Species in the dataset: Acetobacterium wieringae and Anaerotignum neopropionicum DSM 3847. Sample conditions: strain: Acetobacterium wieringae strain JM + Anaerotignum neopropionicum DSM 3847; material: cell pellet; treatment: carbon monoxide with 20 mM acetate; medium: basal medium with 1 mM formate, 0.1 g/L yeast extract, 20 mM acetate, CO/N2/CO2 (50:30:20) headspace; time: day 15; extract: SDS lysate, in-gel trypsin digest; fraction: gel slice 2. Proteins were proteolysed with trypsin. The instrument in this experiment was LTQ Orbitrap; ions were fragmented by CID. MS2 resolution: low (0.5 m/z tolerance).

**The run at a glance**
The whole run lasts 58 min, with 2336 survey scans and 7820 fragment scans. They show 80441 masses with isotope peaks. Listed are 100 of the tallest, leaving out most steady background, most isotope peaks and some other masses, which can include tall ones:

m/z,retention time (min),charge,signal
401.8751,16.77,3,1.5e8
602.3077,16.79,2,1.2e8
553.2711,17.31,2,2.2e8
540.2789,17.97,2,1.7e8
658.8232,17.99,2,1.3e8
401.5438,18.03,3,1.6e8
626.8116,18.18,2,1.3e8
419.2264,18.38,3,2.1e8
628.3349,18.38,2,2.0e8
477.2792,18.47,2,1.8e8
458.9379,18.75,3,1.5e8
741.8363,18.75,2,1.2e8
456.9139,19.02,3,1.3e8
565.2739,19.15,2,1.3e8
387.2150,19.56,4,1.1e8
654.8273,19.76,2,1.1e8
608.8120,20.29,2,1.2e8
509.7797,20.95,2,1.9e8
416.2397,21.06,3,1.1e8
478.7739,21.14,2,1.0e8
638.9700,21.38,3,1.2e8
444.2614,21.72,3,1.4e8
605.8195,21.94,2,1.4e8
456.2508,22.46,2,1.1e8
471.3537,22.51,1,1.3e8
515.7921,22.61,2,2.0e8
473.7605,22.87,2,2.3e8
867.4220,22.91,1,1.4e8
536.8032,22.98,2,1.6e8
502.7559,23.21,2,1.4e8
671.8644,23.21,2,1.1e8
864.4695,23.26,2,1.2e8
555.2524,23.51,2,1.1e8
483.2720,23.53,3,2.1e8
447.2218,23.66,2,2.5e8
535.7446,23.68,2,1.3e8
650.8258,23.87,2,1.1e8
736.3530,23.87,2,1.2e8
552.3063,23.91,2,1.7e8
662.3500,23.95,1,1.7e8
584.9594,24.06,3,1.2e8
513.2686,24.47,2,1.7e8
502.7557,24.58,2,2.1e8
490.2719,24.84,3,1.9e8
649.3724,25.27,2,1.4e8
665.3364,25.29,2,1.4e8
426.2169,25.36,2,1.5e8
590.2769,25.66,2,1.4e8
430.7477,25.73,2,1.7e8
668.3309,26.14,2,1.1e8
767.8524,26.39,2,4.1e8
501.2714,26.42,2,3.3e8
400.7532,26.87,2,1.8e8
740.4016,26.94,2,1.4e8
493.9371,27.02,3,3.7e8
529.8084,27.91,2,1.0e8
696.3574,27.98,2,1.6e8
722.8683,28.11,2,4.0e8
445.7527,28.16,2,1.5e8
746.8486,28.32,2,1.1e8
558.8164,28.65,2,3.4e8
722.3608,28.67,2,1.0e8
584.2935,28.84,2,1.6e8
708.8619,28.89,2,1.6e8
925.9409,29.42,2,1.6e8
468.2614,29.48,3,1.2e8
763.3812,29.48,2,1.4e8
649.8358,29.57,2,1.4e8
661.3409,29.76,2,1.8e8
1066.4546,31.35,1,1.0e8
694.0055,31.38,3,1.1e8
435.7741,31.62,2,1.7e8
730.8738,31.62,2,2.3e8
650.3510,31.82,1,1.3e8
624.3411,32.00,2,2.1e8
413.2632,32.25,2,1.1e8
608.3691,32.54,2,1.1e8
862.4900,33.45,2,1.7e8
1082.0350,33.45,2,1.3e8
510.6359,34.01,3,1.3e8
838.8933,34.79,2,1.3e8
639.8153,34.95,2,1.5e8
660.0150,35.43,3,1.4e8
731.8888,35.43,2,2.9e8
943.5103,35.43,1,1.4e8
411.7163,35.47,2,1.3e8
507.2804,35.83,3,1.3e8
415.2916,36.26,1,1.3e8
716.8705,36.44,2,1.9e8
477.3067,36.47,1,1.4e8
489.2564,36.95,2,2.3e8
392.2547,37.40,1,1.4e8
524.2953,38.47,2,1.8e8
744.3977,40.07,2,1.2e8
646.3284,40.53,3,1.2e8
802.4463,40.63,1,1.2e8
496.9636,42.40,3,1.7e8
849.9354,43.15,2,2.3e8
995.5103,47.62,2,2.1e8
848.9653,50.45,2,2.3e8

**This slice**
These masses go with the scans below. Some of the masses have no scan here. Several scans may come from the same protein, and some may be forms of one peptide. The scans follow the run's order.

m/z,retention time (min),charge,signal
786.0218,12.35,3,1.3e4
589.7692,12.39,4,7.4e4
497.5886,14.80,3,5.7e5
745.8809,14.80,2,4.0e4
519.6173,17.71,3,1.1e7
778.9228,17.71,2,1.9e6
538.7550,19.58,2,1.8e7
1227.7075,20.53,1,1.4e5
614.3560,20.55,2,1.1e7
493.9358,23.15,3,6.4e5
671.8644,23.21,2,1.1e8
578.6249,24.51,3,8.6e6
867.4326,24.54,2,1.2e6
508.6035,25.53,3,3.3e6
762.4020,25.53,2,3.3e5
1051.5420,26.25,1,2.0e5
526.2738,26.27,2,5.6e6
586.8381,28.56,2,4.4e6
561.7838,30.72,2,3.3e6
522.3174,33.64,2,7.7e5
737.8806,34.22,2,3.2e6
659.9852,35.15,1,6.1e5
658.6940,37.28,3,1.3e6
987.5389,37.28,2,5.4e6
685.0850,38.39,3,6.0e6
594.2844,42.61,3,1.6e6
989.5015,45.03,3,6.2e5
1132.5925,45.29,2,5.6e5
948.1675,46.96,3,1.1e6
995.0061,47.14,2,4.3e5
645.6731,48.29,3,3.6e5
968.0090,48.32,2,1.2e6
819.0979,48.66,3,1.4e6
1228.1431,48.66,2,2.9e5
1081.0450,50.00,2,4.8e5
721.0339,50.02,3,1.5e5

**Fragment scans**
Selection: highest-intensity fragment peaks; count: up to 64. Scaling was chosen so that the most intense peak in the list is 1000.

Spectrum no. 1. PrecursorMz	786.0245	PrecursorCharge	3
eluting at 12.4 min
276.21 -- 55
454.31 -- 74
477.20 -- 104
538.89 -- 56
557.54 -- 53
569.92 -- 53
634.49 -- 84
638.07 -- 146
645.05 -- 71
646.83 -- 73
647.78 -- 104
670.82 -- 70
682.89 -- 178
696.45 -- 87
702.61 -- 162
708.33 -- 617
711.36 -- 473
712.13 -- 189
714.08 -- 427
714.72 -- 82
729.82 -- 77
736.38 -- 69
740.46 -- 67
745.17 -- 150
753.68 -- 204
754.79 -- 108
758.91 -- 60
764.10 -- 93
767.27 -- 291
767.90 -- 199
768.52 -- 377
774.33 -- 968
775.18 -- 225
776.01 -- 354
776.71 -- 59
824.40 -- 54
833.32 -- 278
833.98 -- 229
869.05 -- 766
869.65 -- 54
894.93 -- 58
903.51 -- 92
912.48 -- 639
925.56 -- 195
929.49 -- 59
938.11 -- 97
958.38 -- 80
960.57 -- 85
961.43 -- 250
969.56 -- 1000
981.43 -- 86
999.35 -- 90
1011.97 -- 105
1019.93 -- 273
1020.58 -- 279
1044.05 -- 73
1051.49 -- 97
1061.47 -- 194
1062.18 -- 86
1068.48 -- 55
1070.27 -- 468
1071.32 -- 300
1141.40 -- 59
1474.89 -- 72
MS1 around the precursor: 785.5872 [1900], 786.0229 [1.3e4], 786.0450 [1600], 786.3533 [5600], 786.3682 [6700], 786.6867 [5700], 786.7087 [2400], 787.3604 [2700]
Explained peaks:
y4 454.31
y5^2+ +P 276.21
y11^2+ 569.92
y12^2+ +E 634.49
y13^2+ +P 682.89
y14^2+ +G 711.36
y15^2+ +E 776.01
y16^2+ +D 833.32
y17^2+ +A 869.05
y18^2+ +S 912.48
y19^2+ +N 969.56
y19^3+ 646.83
y20^2+ +T 1019.93
b13^2+ 638.07
y16-H2O^2+ 824.40
y19-H2O^2+ 960.57
y14-H2O^2+ or b14^2+ 702.61
y21^3+ or b21^3+ 714.08
b18^2+ or y18-H2O^2+ 903.51
b21^2+ or y21^2+ 1070.27
Potential peptides: {"SETTNSADEGPEGESDKAPVHAK": 0.99}
Source protein: DNA-directed DNA polymerase (dnaX_2, A0A1F2PGT6, Acetobacterium wieringae)

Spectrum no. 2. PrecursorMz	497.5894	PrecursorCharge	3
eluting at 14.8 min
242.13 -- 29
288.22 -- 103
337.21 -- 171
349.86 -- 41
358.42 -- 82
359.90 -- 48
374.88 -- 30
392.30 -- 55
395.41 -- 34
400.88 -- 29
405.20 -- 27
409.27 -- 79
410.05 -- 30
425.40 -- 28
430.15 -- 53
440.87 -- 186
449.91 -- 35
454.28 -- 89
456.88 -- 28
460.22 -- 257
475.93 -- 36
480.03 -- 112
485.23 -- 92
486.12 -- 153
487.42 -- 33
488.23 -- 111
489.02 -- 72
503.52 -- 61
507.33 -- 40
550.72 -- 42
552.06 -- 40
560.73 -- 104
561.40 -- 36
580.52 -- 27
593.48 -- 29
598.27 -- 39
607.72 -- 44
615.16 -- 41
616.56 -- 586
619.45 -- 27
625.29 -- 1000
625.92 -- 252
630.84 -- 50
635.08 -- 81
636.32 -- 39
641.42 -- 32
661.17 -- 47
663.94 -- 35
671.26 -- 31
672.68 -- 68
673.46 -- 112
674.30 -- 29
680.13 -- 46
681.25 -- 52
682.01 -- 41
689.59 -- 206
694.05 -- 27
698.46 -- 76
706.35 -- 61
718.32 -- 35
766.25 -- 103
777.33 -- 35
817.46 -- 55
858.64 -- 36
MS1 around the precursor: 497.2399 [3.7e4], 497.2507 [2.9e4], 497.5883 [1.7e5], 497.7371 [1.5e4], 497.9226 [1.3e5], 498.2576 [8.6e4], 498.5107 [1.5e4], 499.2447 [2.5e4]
Explained peaks:
y5 635.08
y9^2+ 560.73
y10^2+ +E 625.29
y11^2+ +K 689.59
y11^3+ 460.22
b2 +LK 242.13
b4 +ED 486.12
b5 +E 615.16
y10-H2O^2+ or y10-NH3^2+ 616.56
Potential peptides: {"LKEDEQIKDNMK": 0.99}
Source protein: histidine kinase (phoR_4, A0A1F2PK75, Acetobacterium wieringae)

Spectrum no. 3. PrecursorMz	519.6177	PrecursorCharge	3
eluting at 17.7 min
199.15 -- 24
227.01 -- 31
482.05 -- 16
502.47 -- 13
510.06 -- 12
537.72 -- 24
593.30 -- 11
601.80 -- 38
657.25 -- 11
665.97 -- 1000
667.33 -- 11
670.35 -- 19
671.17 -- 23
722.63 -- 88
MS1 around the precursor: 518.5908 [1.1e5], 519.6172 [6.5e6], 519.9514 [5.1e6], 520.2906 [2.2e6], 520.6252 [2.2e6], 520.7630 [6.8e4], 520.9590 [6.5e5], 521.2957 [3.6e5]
Explained peaks:
y10^2+ 537.72
y11^2+ +Q 601.80
y13^2+ +GA 665.97
y14^2+ +L 722.63
b2 +IL 227.01
a2 199.15
Potential peptides: {"ILGAQAVGQEGTEKR": 0.90}
Source protein: CoA-disulfide reductase (FXB42_04045, A0A5D0WTV7, Acetobacterium wieringae)

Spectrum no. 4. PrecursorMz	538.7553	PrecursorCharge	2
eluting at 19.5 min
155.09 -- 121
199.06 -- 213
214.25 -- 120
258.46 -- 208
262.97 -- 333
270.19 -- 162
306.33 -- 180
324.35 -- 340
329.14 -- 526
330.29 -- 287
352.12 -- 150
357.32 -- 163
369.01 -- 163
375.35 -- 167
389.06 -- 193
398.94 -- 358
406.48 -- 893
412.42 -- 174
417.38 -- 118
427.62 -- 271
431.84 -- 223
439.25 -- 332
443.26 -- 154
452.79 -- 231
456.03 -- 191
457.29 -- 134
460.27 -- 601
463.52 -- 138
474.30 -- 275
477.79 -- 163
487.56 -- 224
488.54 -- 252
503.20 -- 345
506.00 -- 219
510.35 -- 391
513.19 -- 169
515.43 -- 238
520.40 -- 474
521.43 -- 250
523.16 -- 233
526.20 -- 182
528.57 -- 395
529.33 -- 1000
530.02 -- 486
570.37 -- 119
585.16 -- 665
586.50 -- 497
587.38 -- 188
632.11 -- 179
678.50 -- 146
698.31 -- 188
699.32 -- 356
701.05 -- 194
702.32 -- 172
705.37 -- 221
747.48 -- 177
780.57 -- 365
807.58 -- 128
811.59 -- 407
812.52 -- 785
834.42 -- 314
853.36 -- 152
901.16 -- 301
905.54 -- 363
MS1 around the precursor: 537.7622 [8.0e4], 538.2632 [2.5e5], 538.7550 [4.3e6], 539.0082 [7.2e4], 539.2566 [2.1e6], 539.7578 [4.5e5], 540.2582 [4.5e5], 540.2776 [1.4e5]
Explained peaks: no assignments
Potential peptides: unassigned

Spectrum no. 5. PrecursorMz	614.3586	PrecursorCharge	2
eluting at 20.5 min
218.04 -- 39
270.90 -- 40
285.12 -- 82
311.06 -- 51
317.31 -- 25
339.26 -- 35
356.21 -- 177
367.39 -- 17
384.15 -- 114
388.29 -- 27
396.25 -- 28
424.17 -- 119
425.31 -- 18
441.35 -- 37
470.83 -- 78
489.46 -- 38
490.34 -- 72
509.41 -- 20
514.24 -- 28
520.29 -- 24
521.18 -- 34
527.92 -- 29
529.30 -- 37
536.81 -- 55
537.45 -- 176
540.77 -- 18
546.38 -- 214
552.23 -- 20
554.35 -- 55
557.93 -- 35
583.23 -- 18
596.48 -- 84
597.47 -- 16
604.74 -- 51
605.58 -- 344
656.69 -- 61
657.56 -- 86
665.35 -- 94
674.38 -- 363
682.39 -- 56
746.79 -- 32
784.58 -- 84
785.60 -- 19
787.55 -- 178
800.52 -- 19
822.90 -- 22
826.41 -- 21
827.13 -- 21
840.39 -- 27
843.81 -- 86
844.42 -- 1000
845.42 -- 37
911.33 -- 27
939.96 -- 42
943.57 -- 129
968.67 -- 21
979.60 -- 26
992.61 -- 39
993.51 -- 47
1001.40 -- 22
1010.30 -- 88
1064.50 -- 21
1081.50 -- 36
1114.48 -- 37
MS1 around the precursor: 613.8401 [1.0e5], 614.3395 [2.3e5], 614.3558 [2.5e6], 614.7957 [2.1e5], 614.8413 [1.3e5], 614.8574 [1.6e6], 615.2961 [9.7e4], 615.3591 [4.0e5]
Explained peaks:
y2 +AK 218.04
y3 +V 317.31
y4 +A 388.29
y6 +GT 546.38
y7 +Q 674.38
y8 +I 787.55
y9 +G 844.42
y10 +V 943.57
y12^2+ +GN 557.93
b3 +IGN 285.12
b4 +V 384.15
b5 +G 441.35
b6 +I 554.35
b7 +Q 682.39
b9 +GT 840.39
b12 +AVA 1081.50
y9-H2O 826.41
b5-NH3 424.17
b6-NH3 537.45
b7-NH3 665.35
b11-H2O 992.61
b11-NH3 993.51
b12-NH3 1064.50
a4 356.21
p-H2O^2+ 605.58
b5-NH3 13C 425.31
y9 13C 845.42
Potential peptides: {"IGNVGIQGTAVAK": 0.99}
Source protein: CoA-disulfide reductase (FXB42_04045, A0A5D0WTV7, Acetobacterium wieringae)

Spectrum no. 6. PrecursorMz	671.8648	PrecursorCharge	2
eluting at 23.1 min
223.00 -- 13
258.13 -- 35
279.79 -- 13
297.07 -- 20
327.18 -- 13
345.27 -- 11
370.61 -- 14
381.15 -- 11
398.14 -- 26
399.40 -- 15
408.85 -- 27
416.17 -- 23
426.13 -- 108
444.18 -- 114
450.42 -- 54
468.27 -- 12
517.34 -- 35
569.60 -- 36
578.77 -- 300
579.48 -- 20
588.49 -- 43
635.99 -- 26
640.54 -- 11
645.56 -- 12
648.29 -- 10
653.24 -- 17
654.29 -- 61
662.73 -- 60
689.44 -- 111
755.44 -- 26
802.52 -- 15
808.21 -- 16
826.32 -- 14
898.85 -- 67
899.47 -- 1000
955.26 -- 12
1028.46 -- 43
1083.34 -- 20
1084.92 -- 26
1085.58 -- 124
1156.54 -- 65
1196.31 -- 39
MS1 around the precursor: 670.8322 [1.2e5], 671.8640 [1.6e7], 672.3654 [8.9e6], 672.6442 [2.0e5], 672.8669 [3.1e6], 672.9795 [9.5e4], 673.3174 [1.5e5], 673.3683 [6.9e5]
Explained peaks: no assignments
Potential peptides: no reliable match

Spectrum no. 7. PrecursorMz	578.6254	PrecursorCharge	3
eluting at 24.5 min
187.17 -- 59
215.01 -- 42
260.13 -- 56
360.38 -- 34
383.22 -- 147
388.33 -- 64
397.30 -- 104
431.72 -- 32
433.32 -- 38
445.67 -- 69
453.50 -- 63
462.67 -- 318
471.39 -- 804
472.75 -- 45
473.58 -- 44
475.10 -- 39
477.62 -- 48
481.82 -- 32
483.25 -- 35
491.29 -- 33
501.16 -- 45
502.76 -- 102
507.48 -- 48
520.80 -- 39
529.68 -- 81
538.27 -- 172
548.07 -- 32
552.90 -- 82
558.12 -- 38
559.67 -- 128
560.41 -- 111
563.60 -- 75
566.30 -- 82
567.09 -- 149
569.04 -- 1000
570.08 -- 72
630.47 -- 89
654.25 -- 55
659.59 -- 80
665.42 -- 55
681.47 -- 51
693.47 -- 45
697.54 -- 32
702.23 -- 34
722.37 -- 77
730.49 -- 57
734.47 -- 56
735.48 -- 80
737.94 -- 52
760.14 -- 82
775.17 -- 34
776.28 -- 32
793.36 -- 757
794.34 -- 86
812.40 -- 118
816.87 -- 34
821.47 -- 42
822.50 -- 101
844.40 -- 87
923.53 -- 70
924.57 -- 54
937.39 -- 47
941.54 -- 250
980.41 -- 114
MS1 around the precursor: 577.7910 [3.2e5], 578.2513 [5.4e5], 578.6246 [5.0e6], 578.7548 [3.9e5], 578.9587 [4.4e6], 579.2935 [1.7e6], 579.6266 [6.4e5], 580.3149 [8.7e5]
Explained peaks:
y2 +LK 260.13
y6 659.59
y7 +A 730.49
y8 +N 844.40
y9 +P 941.54
y9^2+ 471.39
y10^2+ +Y 552.90
b6 630.47
b7 +Y 793.36
b7^2+ 397.30
b9^2+ +PN 502.76
b10^2+ +A 538.27
b14^2+ 737.94
b10-H2O^2+ or b10-NH3^2+ 529.68
Potential peptides: {"SNHAGYYPNATNIALK": 0.99}
Source protein: CoA-disulfide reductase (FXB42_04045, A0A5D0WTV7, Acetobacterium wieringae)

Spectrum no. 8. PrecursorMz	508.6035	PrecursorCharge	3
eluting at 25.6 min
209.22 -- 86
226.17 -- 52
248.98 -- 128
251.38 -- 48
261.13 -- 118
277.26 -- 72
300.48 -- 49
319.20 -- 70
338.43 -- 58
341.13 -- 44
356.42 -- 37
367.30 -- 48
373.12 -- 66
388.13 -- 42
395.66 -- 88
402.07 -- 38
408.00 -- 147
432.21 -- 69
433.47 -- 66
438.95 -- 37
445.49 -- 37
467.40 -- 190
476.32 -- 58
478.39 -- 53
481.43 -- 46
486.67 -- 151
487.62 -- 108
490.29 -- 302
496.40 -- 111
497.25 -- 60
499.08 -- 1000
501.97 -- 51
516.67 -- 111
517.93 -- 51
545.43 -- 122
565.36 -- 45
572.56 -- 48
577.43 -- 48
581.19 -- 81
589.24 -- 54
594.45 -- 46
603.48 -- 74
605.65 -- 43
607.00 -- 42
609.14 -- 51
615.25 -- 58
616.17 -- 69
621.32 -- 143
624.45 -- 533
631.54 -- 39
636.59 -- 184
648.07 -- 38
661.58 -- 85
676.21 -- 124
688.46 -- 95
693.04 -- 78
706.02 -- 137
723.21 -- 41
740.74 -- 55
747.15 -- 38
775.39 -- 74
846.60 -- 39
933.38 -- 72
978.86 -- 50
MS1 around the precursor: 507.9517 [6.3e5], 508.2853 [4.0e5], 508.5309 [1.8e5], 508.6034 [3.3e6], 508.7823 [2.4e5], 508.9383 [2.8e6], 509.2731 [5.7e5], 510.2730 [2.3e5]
Explained peaks:
y3 +GSR 319.20
y10^2+ 581.19
y11^2+ +S 624.45
y12^2+ +Y 706.02
b2 +IY 277.26
b4^2+ +SR 261.13
b10^2+ 603.48
Potential peptides: {"IYSRPFVDNIGSR": 0.99}
Source protein: GNAT family N-acetyltransferase (ydaF_2, A0A1F2PK56, Acetobacterium wieringae)

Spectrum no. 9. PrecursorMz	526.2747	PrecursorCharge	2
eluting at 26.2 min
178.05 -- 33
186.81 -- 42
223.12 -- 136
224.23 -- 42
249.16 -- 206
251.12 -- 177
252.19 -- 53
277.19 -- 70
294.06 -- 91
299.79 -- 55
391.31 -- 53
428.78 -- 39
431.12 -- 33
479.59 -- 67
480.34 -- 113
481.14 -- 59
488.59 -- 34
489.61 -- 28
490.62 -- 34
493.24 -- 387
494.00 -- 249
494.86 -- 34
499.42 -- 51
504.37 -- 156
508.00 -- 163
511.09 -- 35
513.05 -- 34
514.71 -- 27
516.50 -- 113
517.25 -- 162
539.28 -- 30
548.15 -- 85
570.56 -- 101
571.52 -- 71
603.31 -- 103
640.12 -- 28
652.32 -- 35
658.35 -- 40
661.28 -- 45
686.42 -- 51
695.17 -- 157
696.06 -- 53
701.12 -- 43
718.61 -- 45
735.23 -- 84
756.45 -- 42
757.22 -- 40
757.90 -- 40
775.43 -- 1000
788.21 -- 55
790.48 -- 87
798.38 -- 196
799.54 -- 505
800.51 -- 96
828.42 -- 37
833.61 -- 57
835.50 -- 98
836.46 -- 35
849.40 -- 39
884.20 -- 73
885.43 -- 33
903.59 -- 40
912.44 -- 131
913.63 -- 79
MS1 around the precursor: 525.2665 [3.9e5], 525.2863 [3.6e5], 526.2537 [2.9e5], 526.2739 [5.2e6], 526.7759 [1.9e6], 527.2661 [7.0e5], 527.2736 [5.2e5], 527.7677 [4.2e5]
Explained peaks:
y3 +TDR 391.31
y4 +I 504.37
y5 +V 603.31
y7 +GD 775.43
b2 +YI 277.19
b5 +GDV 548.15
b6 +I 661.28
b4-H2O 431.12
a2 249.16
p-H2O^2+ 517.25
Potential peptides: {"YIGDVITDR": 0.98}
Source protein: CoA-disulfide reductase (FXB42_04045, A0A5D0WTV7, Acetobacterium wieringae)

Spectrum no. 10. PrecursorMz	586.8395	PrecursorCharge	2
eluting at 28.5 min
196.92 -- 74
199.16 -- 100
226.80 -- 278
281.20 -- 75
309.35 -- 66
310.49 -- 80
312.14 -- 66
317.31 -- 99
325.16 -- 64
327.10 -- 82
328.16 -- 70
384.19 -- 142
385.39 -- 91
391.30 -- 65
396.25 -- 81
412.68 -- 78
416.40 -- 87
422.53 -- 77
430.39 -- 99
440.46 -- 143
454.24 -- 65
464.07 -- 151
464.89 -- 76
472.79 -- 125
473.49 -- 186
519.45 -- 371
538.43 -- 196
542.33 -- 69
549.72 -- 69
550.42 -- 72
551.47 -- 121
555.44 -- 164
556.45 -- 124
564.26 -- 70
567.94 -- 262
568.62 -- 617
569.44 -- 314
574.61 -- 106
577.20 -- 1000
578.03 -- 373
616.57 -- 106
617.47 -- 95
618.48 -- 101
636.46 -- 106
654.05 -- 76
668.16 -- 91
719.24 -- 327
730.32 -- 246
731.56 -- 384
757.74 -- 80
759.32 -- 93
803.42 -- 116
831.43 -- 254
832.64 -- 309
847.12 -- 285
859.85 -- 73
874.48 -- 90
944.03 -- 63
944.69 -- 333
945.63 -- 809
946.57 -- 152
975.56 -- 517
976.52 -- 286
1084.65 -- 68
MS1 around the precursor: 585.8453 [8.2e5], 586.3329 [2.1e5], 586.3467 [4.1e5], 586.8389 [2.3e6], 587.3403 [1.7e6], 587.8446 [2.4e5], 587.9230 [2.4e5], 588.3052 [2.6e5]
Explained peaks:
y5 519.45
y6 +V 618.48
y7 +T 719.24
b4 454.24
b5 +T 555.44
b5-NH3 538.43
b6-H2O 636.46
a2 199.16
Potential peptides: {"LLVQTVPGMSK": 0.99}
Source protein: CoA-disulfide reductase (FXB42_04045, A0A5D0WTV7, Acetobacterium wieringae)

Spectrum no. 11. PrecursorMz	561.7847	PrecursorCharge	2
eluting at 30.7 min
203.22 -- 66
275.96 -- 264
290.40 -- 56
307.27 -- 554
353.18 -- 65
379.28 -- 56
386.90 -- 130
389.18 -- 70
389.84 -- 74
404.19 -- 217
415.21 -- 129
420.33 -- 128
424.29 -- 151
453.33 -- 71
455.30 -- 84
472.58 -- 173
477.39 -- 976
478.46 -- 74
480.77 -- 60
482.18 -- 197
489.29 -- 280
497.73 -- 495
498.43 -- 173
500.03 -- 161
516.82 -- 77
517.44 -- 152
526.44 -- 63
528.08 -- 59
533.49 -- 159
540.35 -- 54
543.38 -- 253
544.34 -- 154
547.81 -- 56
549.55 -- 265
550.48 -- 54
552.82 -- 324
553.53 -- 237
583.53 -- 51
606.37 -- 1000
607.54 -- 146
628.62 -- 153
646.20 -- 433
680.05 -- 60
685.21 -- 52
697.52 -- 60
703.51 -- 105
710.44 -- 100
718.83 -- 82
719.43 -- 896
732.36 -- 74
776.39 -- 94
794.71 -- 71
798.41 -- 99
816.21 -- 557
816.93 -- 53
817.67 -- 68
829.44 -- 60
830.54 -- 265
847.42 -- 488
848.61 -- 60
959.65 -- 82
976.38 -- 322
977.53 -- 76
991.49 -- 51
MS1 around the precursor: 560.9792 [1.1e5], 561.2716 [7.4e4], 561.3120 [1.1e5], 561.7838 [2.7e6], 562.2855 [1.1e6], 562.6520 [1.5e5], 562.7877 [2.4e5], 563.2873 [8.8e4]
Explained peaks:
y2 +C[+57.0215]K 307.27
y3 +I 420.33
y4 +G 477.39
y5 +E 606.37
y6 +L 719.43
y7 +Q 847.42
y7^2+ 424.29
y8^2+ +F 497.73
y9^2+ +G 526.44
b3 +AGF 275.96
b4 +Q 404.19
b6 +LE 646.20
b7 +G 703.51
b8 +I 816.21
b9 +C[+57.0215] 976.38
y7-H2O 829.44
b7-H2O 685.21
b8-H2O 798.41
b5 or y9-H2O^2+ 517.44
p-H2O^2+ 552.82
y4 13C 478.46
y5 13C 607.54
y7 13C 848.61
Potential peptides: {"AGFQLEGIC[+57.0215]K": 0.99}
Source protein: GNAT family N-acetyltransferase (ydaF_2, A0A1F2PK56, Acetobacterium wieringae)

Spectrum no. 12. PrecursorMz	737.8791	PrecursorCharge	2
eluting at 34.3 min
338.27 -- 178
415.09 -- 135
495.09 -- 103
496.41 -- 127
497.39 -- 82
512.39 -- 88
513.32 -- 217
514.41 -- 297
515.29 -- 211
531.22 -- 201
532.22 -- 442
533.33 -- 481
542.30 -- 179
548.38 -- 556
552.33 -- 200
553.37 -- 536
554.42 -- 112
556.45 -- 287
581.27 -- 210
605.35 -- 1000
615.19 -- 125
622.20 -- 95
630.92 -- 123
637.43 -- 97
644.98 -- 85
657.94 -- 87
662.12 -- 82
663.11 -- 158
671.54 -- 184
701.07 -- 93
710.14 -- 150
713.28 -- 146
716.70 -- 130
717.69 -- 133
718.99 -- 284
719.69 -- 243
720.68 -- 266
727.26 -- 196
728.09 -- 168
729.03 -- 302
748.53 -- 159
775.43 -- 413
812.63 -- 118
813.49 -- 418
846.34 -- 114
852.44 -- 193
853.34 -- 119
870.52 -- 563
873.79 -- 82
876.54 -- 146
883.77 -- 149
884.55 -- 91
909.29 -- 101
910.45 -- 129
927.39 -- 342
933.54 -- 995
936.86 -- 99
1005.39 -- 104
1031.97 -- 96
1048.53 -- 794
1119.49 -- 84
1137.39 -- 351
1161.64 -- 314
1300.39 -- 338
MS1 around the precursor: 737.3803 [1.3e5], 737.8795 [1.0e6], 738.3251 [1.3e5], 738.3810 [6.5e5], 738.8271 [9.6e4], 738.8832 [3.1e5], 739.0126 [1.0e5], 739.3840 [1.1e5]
Explained peaks: no assignments
Potential peptides: no peptide assigned

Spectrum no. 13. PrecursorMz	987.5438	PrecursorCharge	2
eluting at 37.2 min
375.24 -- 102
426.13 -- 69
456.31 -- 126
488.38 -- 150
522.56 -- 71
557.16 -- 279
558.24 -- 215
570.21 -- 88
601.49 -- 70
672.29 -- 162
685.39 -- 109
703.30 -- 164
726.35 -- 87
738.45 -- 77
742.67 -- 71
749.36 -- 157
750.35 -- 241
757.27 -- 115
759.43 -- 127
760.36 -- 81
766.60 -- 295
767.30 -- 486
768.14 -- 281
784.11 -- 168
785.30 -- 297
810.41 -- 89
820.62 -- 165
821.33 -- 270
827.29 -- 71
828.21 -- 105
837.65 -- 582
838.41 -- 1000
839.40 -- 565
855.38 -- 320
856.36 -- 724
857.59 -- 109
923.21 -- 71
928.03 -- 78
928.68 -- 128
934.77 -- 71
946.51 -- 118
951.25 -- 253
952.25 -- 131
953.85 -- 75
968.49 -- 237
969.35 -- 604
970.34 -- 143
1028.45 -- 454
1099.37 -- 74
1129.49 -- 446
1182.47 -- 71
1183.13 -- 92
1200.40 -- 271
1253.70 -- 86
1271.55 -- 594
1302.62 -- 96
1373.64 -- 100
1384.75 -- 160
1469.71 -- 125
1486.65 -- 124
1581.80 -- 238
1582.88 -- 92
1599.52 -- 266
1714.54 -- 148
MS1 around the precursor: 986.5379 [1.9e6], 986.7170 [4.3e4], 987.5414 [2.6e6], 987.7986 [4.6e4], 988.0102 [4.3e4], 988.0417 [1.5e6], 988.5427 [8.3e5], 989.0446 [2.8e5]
Explained peaks:
y3 +DLK 375.24
y4 +L 488.38
y6 +AL 672.29
y10 1028.45
y11 +T 1129.49
y12 +A 1200.40
y13 +A 1271.55
y14 +I 1384.75
b6 703.30
b9 +AAT 946.51
b13 1302.62
b14 +A 1373.64
b15 +L 1486.65
y7-NH3 726.35
y12-H2O 1182.47
y17-H2O^2+ 855.38
b6-H2O 685.39
b7-NH3 757.27
b8-H2O 827.29
b8-NH3 828.21
b11-H2O 1099.37
b15-NH3 1469.71
b16-H2O 1581.80
b16-H2O 13C 1582.88
Potential peptides: {"VFNQTIAATGNNAALLDLK": 0.99}
Source protein: CoA-disulfide reductase (FXB42_04045, A0A5D0WTV7, Acetobacterium wieringae)

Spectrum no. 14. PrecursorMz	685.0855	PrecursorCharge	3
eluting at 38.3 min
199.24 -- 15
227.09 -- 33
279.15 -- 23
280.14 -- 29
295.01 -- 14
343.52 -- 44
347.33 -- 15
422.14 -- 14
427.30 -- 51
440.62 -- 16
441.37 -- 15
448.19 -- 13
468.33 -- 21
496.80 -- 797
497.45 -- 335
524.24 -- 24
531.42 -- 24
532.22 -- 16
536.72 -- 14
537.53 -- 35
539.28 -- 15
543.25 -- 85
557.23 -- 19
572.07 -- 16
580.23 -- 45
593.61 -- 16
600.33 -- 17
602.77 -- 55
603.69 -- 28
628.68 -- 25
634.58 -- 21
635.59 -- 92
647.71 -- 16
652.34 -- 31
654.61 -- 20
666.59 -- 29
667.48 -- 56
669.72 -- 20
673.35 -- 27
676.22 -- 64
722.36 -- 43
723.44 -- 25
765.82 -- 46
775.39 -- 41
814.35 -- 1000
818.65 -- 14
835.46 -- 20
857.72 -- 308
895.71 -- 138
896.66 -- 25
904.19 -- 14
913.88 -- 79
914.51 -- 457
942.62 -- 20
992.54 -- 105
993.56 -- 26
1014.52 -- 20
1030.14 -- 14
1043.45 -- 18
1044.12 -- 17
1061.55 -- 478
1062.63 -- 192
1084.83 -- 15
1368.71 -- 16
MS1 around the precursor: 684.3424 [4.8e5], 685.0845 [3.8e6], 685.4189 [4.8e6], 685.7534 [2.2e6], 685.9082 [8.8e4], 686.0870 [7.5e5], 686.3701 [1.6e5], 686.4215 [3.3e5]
Explained peaks:
y9 895.71
y10 +P 992.54
y10^2+ 496.80
y17^2+ 814.35
y17^3+ 543.25
y18^2+ +S 857.72
y19^2+ +L 914.51
b2 +LI 227.09
b4 +LS 427.30
b5 +P 524.24
b7 +GA 652.34
b11 1061.55
y7-H2O 667.48
y9 13C 896.66
y10 13C 993.56
b11 13C 1062.63
Potential peptides: {"LILSPGAKPIAPPIPGLAEAK": 0.99}
Source protein: CoA-disulfide reductase (FXB42_04045, A0A5D0WTV7, Acetobacterium wieringae)

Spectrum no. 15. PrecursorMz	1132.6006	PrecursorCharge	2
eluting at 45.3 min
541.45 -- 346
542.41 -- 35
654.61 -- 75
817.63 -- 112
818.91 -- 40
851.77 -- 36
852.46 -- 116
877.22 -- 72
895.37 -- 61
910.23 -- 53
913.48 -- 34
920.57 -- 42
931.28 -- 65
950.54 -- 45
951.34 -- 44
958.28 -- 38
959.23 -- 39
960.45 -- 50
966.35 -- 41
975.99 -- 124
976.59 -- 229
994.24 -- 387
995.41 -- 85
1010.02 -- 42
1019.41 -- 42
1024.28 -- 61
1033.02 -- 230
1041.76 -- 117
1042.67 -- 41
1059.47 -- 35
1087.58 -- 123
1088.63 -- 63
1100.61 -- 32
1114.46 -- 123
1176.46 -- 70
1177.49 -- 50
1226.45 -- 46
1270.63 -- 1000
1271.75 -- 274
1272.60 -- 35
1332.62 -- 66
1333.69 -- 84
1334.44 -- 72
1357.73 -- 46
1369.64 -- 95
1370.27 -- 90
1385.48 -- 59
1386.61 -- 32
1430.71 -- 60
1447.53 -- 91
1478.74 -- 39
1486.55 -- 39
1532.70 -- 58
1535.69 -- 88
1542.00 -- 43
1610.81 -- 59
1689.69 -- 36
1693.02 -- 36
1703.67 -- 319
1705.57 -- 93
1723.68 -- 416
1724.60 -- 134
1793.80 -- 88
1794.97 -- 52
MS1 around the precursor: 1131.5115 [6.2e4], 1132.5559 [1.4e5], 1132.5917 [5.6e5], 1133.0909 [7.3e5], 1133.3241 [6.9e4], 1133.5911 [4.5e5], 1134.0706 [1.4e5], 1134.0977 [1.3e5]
Explained peaks:
y5 541.45
y7 +YI 817.63
y11 1270.63
y12 +V 1369.64
y13 +Y 1532.70
y15 +TC[+57.0215] 1793.80
b9 895.37
b10 +V 994.24
b14 1447.53
b15 +Y 1610.81
b16 +I 1723.68
y8-NH3 913.48
b9-H2O 877.22
b14-NH3 1430.71
b16-H2O 1705.57
a10 966.35
y5 13C 542.41
b10 13C 995.41
y11 13C 1271.75
b16 13C 1724.60
y15 13C 1794.97
Potential peptides: {"SGGGLVTC[+57.0215]YVPQDIYIPVVAR": 0.90}
Source protein: Bifunctional NAD(P)H-hydrate repair enzyme (nnrE, A0ABY6HIB8, Acetobacterium wieringae)

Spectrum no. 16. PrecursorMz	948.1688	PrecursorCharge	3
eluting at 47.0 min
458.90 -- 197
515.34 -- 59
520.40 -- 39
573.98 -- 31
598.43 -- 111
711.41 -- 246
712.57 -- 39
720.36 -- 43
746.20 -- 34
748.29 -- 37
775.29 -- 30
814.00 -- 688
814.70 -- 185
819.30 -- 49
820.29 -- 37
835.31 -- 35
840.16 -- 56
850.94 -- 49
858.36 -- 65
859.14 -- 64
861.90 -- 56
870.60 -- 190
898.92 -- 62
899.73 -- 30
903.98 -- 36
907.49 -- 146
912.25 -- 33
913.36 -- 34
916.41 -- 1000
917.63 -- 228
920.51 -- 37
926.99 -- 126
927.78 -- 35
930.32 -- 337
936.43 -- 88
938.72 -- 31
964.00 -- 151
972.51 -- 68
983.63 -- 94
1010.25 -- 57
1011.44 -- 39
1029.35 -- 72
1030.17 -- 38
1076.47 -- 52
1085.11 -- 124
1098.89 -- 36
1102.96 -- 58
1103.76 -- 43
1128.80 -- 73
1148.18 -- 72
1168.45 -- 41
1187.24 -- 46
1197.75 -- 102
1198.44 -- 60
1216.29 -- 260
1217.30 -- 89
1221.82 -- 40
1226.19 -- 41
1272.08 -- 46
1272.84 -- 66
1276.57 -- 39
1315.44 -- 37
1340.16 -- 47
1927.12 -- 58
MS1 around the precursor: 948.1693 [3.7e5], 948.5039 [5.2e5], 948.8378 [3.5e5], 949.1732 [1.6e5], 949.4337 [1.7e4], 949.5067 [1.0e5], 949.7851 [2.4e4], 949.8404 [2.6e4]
Explained peaks:
y8 819.30
y9 +P 916.41
y9^2+ 458.90
y10 +L 1029.35
y10^2+ 515.34
y16^2+ 814.00
y17^2+ +I 870.60
y18^2+ +L 926.99
y19^2+ +L 983.63
y23^2+ 1221.82
y23^3+ 814.70
y24^2+ +T 1272.08
b11 1216.29
b17^2+ 907.49
b18 +L 1927.12
b18^2+ 964.00
b9-H2O 972.51
y10 13C 1030.17
b11 13C 1217.30
Potential peptides: {"EGITFDDVLLIPGKSEVLPGDVNTGTR": 0.90}
Source protein: Inosine-5'-monophosphate dehydrogenase (guaB, A0A5D0WJG9, Acetobacterium wieringae)

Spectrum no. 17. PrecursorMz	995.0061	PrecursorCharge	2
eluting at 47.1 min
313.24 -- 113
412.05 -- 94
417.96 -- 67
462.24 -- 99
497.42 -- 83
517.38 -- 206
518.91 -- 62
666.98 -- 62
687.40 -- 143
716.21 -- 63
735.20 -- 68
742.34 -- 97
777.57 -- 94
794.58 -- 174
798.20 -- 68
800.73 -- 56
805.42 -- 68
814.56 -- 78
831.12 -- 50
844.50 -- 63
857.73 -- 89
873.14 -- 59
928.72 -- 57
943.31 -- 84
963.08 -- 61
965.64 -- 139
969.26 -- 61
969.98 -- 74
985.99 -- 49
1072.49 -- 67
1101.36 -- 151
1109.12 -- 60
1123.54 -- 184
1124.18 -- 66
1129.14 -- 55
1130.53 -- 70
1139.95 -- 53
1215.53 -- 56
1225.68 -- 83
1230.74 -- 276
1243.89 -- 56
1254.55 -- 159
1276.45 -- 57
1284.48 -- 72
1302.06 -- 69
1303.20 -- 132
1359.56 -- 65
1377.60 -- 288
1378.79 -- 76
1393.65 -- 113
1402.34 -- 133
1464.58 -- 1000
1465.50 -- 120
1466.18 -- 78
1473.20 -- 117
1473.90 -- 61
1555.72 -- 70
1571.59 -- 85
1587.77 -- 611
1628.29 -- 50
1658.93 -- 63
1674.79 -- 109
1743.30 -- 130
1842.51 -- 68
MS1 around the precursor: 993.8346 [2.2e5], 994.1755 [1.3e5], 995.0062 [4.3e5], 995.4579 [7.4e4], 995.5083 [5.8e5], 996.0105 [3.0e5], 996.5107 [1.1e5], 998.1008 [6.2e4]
Explained peaks:
y4 462.24
y7 +DTV 777.57
y9 +GM 965.64
y10^2+ +A 518.91
y11 +S 1123.54
y12 +M 1254.55
y14 +PI 1464.58
b4 412.05
y16-NH3 1674.79
a5 497.42
p-H2O^2+ 985.99
y14 13C 1465.50
Potential peptides: {"IALNIPIMSAGMDTVTEGR": 0.90}
Source protein: Inosine-5'-monophosphate dehydrogenase (guaB, A0A5D0WJG9, Acetobacterium wieringae)

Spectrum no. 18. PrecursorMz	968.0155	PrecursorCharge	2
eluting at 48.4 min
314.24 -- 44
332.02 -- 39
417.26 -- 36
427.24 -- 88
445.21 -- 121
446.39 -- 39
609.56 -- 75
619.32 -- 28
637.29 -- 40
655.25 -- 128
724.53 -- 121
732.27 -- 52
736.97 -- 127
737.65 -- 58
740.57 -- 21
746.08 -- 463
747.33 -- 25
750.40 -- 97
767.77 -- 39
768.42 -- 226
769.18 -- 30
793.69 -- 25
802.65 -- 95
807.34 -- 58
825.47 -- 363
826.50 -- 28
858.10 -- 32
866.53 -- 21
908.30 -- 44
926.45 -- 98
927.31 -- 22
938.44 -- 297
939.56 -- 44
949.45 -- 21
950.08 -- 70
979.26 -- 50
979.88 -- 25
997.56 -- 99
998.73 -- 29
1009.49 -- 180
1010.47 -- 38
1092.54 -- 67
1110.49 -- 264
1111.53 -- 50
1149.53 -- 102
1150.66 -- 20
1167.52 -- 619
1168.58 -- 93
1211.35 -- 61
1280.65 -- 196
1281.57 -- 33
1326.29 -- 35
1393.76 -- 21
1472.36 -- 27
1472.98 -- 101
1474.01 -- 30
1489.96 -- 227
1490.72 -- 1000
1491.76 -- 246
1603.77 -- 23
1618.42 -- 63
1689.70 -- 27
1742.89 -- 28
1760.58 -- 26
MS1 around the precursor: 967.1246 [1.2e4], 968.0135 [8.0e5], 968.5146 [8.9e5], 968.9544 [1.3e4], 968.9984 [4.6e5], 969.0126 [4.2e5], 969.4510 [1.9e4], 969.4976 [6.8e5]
Explained peaks:
y8 938.44
y9 +A 1009.49
y10 +T 1110.49
y11 +G 1167.52
y12 +L 1280.65
y13 +I 1393.76
y14 +P 1490.72
y14^2+ 746.08
y15 +I 1603.77
y15^2+ 802.65
b3 +TTE 332.02
b4 +I 445.21
b6 +PI 655.25
b7 +L 768.42
b8 +G 825.47
b9 +T 926.45
b10 +A 997.56
b14 1489.96
b16 +EA 1689.70
y11-H2O 1149.53
y14-H2O^2+ 736.97
b3-H2O 314.24
b4-H2O 427.24
b6-H2O 637.29
b7-H2O 750.40
b17-H2O 1742.89
a4 417.26
a7 740.57
b4 13C 446.39
b8 13C 826.50
b9 13C 927.31
y8 13C 939.56
b10 13C 998.73
y9 13C 1010.47
y10 13C 1111.53
y11-H2O 13C 1150.66
y11 13C 1168.58
y12 13C 1281.57
y14 13C 1491.76
Potential peptides: {"TTEIPILGTAITDYEAAR": 0.90}
Source protein: ABC transporter substrate-binding protein (FXB42_13520, A0A5D0WK49, Acetobacterium wieringae)

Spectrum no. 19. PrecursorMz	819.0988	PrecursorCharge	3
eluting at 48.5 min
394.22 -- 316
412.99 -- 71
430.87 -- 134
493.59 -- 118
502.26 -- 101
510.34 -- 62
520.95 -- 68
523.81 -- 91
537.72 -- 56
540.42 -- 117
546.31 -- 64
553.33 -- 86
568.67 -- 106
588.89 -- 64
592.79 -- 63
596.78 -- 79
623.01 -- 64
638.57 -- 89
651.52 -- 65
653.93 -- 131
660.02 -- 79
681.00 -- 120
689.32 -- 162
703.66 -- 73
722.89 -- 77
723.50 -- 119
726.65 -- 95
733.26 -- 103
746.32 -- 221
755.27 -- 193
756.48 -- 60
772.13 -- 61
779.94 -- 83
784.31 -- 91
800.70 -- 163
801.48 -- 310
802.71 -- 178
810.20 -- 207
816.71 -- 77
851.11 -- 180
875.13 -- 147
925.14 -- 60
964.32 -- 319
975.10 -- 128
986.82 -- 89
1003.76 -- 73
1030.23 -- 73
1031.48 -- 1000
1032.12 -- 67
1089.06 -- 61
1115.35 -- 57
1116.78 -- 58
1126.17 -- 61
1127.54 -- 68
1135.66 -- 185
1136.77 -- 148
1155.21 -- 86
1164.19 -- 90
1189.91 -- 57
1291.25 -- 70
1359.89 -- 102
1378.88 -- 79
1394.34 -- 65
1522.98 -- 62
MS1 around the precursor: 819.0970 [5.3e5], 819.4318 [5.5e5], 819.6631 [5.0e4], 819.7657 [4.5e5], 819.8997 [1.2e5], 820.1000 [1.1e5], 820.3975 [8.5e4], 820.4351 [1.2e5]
Explained peaks:
y3 +SC[+57.0215]K 394.22
y6 +DDV 723.50
y8 +LQ 964.32
y19^2+ 1030.23
b7 755.27
b14 1378.88
b20^2+ 1031.48
b22^2+ +SC[+57.0215] 1155.21
b11-H2O^2+ 546.31
b14-H2O^2+ 681.00
b15^2+ or y14^2+ 746.32
y16^2+ or y7 851.11
Potential peptides: {"AIVIDNEPIGSVGLLLQDDVSC[+57.0215]K": 0.99}
Source protein: GNAT family N-acetyltransferase (ydaF_2, A0A1F2PK56, Acetobacterium wieringae)

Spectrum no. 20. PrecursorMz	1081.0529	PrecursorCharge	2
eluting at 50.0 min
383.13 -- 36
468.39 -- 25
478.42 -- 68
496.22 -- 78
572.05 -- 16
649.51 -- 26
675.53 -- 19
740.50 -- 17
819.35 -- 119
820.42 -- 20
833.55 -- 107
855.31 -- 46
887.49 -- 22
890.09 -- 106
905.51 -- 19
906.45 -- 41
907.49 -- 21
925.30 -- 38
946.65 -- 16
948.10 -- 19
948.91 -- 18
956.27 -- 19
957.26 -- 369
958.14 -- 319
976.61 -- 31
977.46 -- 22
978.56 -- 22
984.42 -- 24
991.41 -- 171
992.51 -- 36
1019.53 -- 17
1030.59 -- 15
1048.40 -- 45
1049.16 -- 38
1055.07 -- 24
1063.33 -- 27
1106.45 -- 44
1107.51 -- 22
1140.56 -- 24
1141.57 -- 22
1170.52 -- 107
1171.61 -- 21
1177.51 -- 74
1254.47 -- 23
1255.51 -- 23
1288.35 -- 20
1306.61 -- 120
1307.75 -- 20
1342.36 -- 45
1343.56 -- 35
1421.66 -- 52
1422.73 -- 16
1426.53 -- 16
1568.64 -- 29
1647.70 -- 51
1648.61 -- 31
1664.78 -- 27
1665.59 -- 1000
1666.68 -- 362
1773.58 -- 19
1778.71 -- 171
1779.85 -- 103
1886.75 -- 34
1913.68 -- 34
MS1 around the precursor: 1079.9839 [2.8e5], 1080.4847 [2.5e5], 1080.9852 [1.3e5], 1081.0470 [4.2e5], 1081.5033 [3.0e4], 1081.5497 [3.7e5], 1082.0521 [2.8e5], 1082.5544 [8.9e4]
Explained peaks:
y6 649.51
y8 +GL 819.35
y10 +GD 991.41
y11 +D 1106.45
y12 +A 1177.51
y13 +E 1306.61
y14 +D 1421.66
y15 +F 1568.64
y16 +P 1665.59
y16^2+ 833.55
y17 +L 1778.71
y17^2+ 890.09
b4 383.13
b5 +L 496.22
b8 +PFD 855.31
b9 +E 984.42
b11 +AD 1170.52
b13 +GD 1342.36
b18 1886.75
y16-H2O 1647.70
a5 468.39
y8 13C 820.42
y10 13C 992.51
y11 13C 1107.51
b11 13C 1171.61
y13 13C 1307.75
y14 13C 1422.73
y16 13C 1666.68
y17 13C 1779.85
Potential peptides: {"TPAILPFDEADGDGLNFLAGK": 0.99}
Source protein: Glucose-6-phosphate isomerase (pgi, A0A136WC04, Anaerotignum neopropionicum)

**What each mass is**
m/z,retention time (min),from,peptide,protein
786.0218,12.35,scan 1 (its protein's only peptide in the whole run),SETTNSADEGPEGESDKAPVHAK,DNA-directed DNA polymerase (A0A1F2PGT6) (rests on one peptide)
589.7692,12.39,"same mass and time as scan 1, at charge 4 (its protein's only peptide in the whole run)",SETTNSADEGPEGESDKAPVHAK,DNA-directed DNA polymerase (A0A1F2PGT6) (rests on one peptide)
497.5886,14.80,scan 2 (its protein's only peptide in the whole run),LKEDEQIKDNMK,histidine kinase (A0A1F2PK75) (rests on one peptide)
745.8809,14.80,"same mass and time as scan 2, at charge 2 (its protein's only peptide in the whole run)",LKEDEQIKDNMK,histidine kinase (A0A1F2PK75) (rests on one peptide)
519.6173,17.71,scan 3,ILGAQAVGQEGTEKR,CoA-disulfide reductase (A0A5D0WTV7)
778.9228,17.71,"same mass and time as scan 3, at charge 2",ILGAQAVGQEGTEKR,CoA-disulfide reductase (A0A5D0WTV7)
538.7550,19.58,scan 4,no label,-
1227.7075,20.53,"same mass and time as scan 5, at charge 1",IGNVGIQGTAVAK,CoA-disulfide reductase (A0A5D0WTV7)
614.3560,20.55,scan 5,IGNVGIQGTAVAK,CoA-disulfide reductase (A0A5D0WTV7)
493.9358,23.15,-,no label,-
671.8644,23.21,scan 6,no label,-
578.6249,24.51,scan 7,SNHAGYYPNATNIALK,CoA-disulfide reductase (A0A5D0WTV7)
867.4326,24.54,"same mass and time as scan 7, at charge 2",SNHAGYYPNATNIALK,CoA-disulfide reductase (A0A5D0WTV7)
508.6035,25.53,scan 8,IYSRPFVDNIGSR,GNAT family N-acetyltransferase (A0A1F2PK56)
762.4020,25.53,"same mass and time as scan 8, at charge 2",IYSRPFVDNIGSR,GNAT family N-acetyltransferase (A0A1F2PK56)
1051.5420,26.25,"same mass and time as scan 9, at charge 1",YIGDVITDR,CoA-disulfide reductase (A0A5D0WTV7)
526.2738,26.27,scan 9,YIGDVITDR,CoA-disulfide reductase (A0A5D0WTV7)
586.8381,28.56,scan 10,LLVQTVPGMSK,CoA-disulfide reductase (A0A5D0WTV7)
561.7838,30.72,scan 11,AGFQLEGIC[+57.0215]K,GNAT family N-acetyltransferase (A0A1F2PK56)
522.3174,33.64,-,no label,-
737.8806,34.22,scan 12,no label,-
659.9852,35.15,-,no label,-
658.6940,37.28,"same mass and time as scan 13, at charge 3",VFNQTIAATGNNAALLDLK,CoA-disulfide reductase (A0A5D0WTV7)
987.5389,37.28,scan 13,VFNQTIAATGNNAALLDLK,CoA-disulfide reductase (A0A5D0WTV7)
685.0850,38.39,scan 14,LILSPGAKPIAPPIPGLAEAK,CoA-disulfide reductase (A0A5D0WTV7)
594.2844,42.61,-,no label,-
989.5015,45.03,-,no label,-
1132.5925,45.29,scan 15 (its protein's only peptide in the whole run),SGGGLVTC[+57.0215]YVPQDIYIPVVAR,nnrE (rests on one peptide)
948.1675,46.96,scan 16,EGITFDDVLLIPGKSEVLPGDVNTGTR,guaB
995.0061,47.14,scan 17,IALNIPIMSAGMDTVTEGR,guaB
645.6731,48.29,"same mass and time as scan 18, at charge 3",TTEIPILGTAITDYEAAR,ABC transporter substrate-binding protein (A0A5D0WK49)
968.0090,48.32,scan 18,TTEIPILGTAITDYEAAR,ABC transporter substrate-binding protein (A0A5D0WK49)
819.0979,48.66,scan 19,AIVIDNEPIGSVGLLLQDDVSC[+57.0215]K,GNAT family N-acetyltransferase (A0A1F2PK56)
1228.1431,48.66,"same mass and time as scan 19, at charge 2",AIVIDNEPIGSVGLLLQDDVSC[+57.0215]K,GNAT family N-acetyltransferase (A0A1F2PK56)
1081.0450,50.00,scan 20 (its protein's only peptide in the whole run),TPAILPFDEADGDGLNFLAGK,pgi (rests on one peptide)
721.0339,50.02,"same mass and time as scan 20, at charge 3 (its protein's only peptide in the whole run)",TPAILPFDEADGDGLNFLAGK,pgi (rests on one peptide)

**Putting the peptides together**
- Scans 3, 5, 7, 9, 10, 13 and 14: 7 peptides of CoA-disulfide reductase (FXB42_04045, A0A5D0WTV7, Acetobacterium wieringae). These scans cover residues 48-56, 59-69, 109-129, 327-358, 370-385 and 395-409 of its 569 residues.
- Scans 8, 11 and 19: 3 peptides of GNAT family N-acetyltransferase (ydaF_2, A0A1F2PK56, Acetobacterium wieringae). These scans cover residues 61-83, 121-133 and 139-148 of its 167 residues.
- Scans 16 and 17: 2 peptides of Inosine-5'-monophosphate dehydrogenase (guaB, A0A5D0WJG9, Acetobacterium wieringae). These scans cover residues 7-33 and 38-56 of its 485 residues.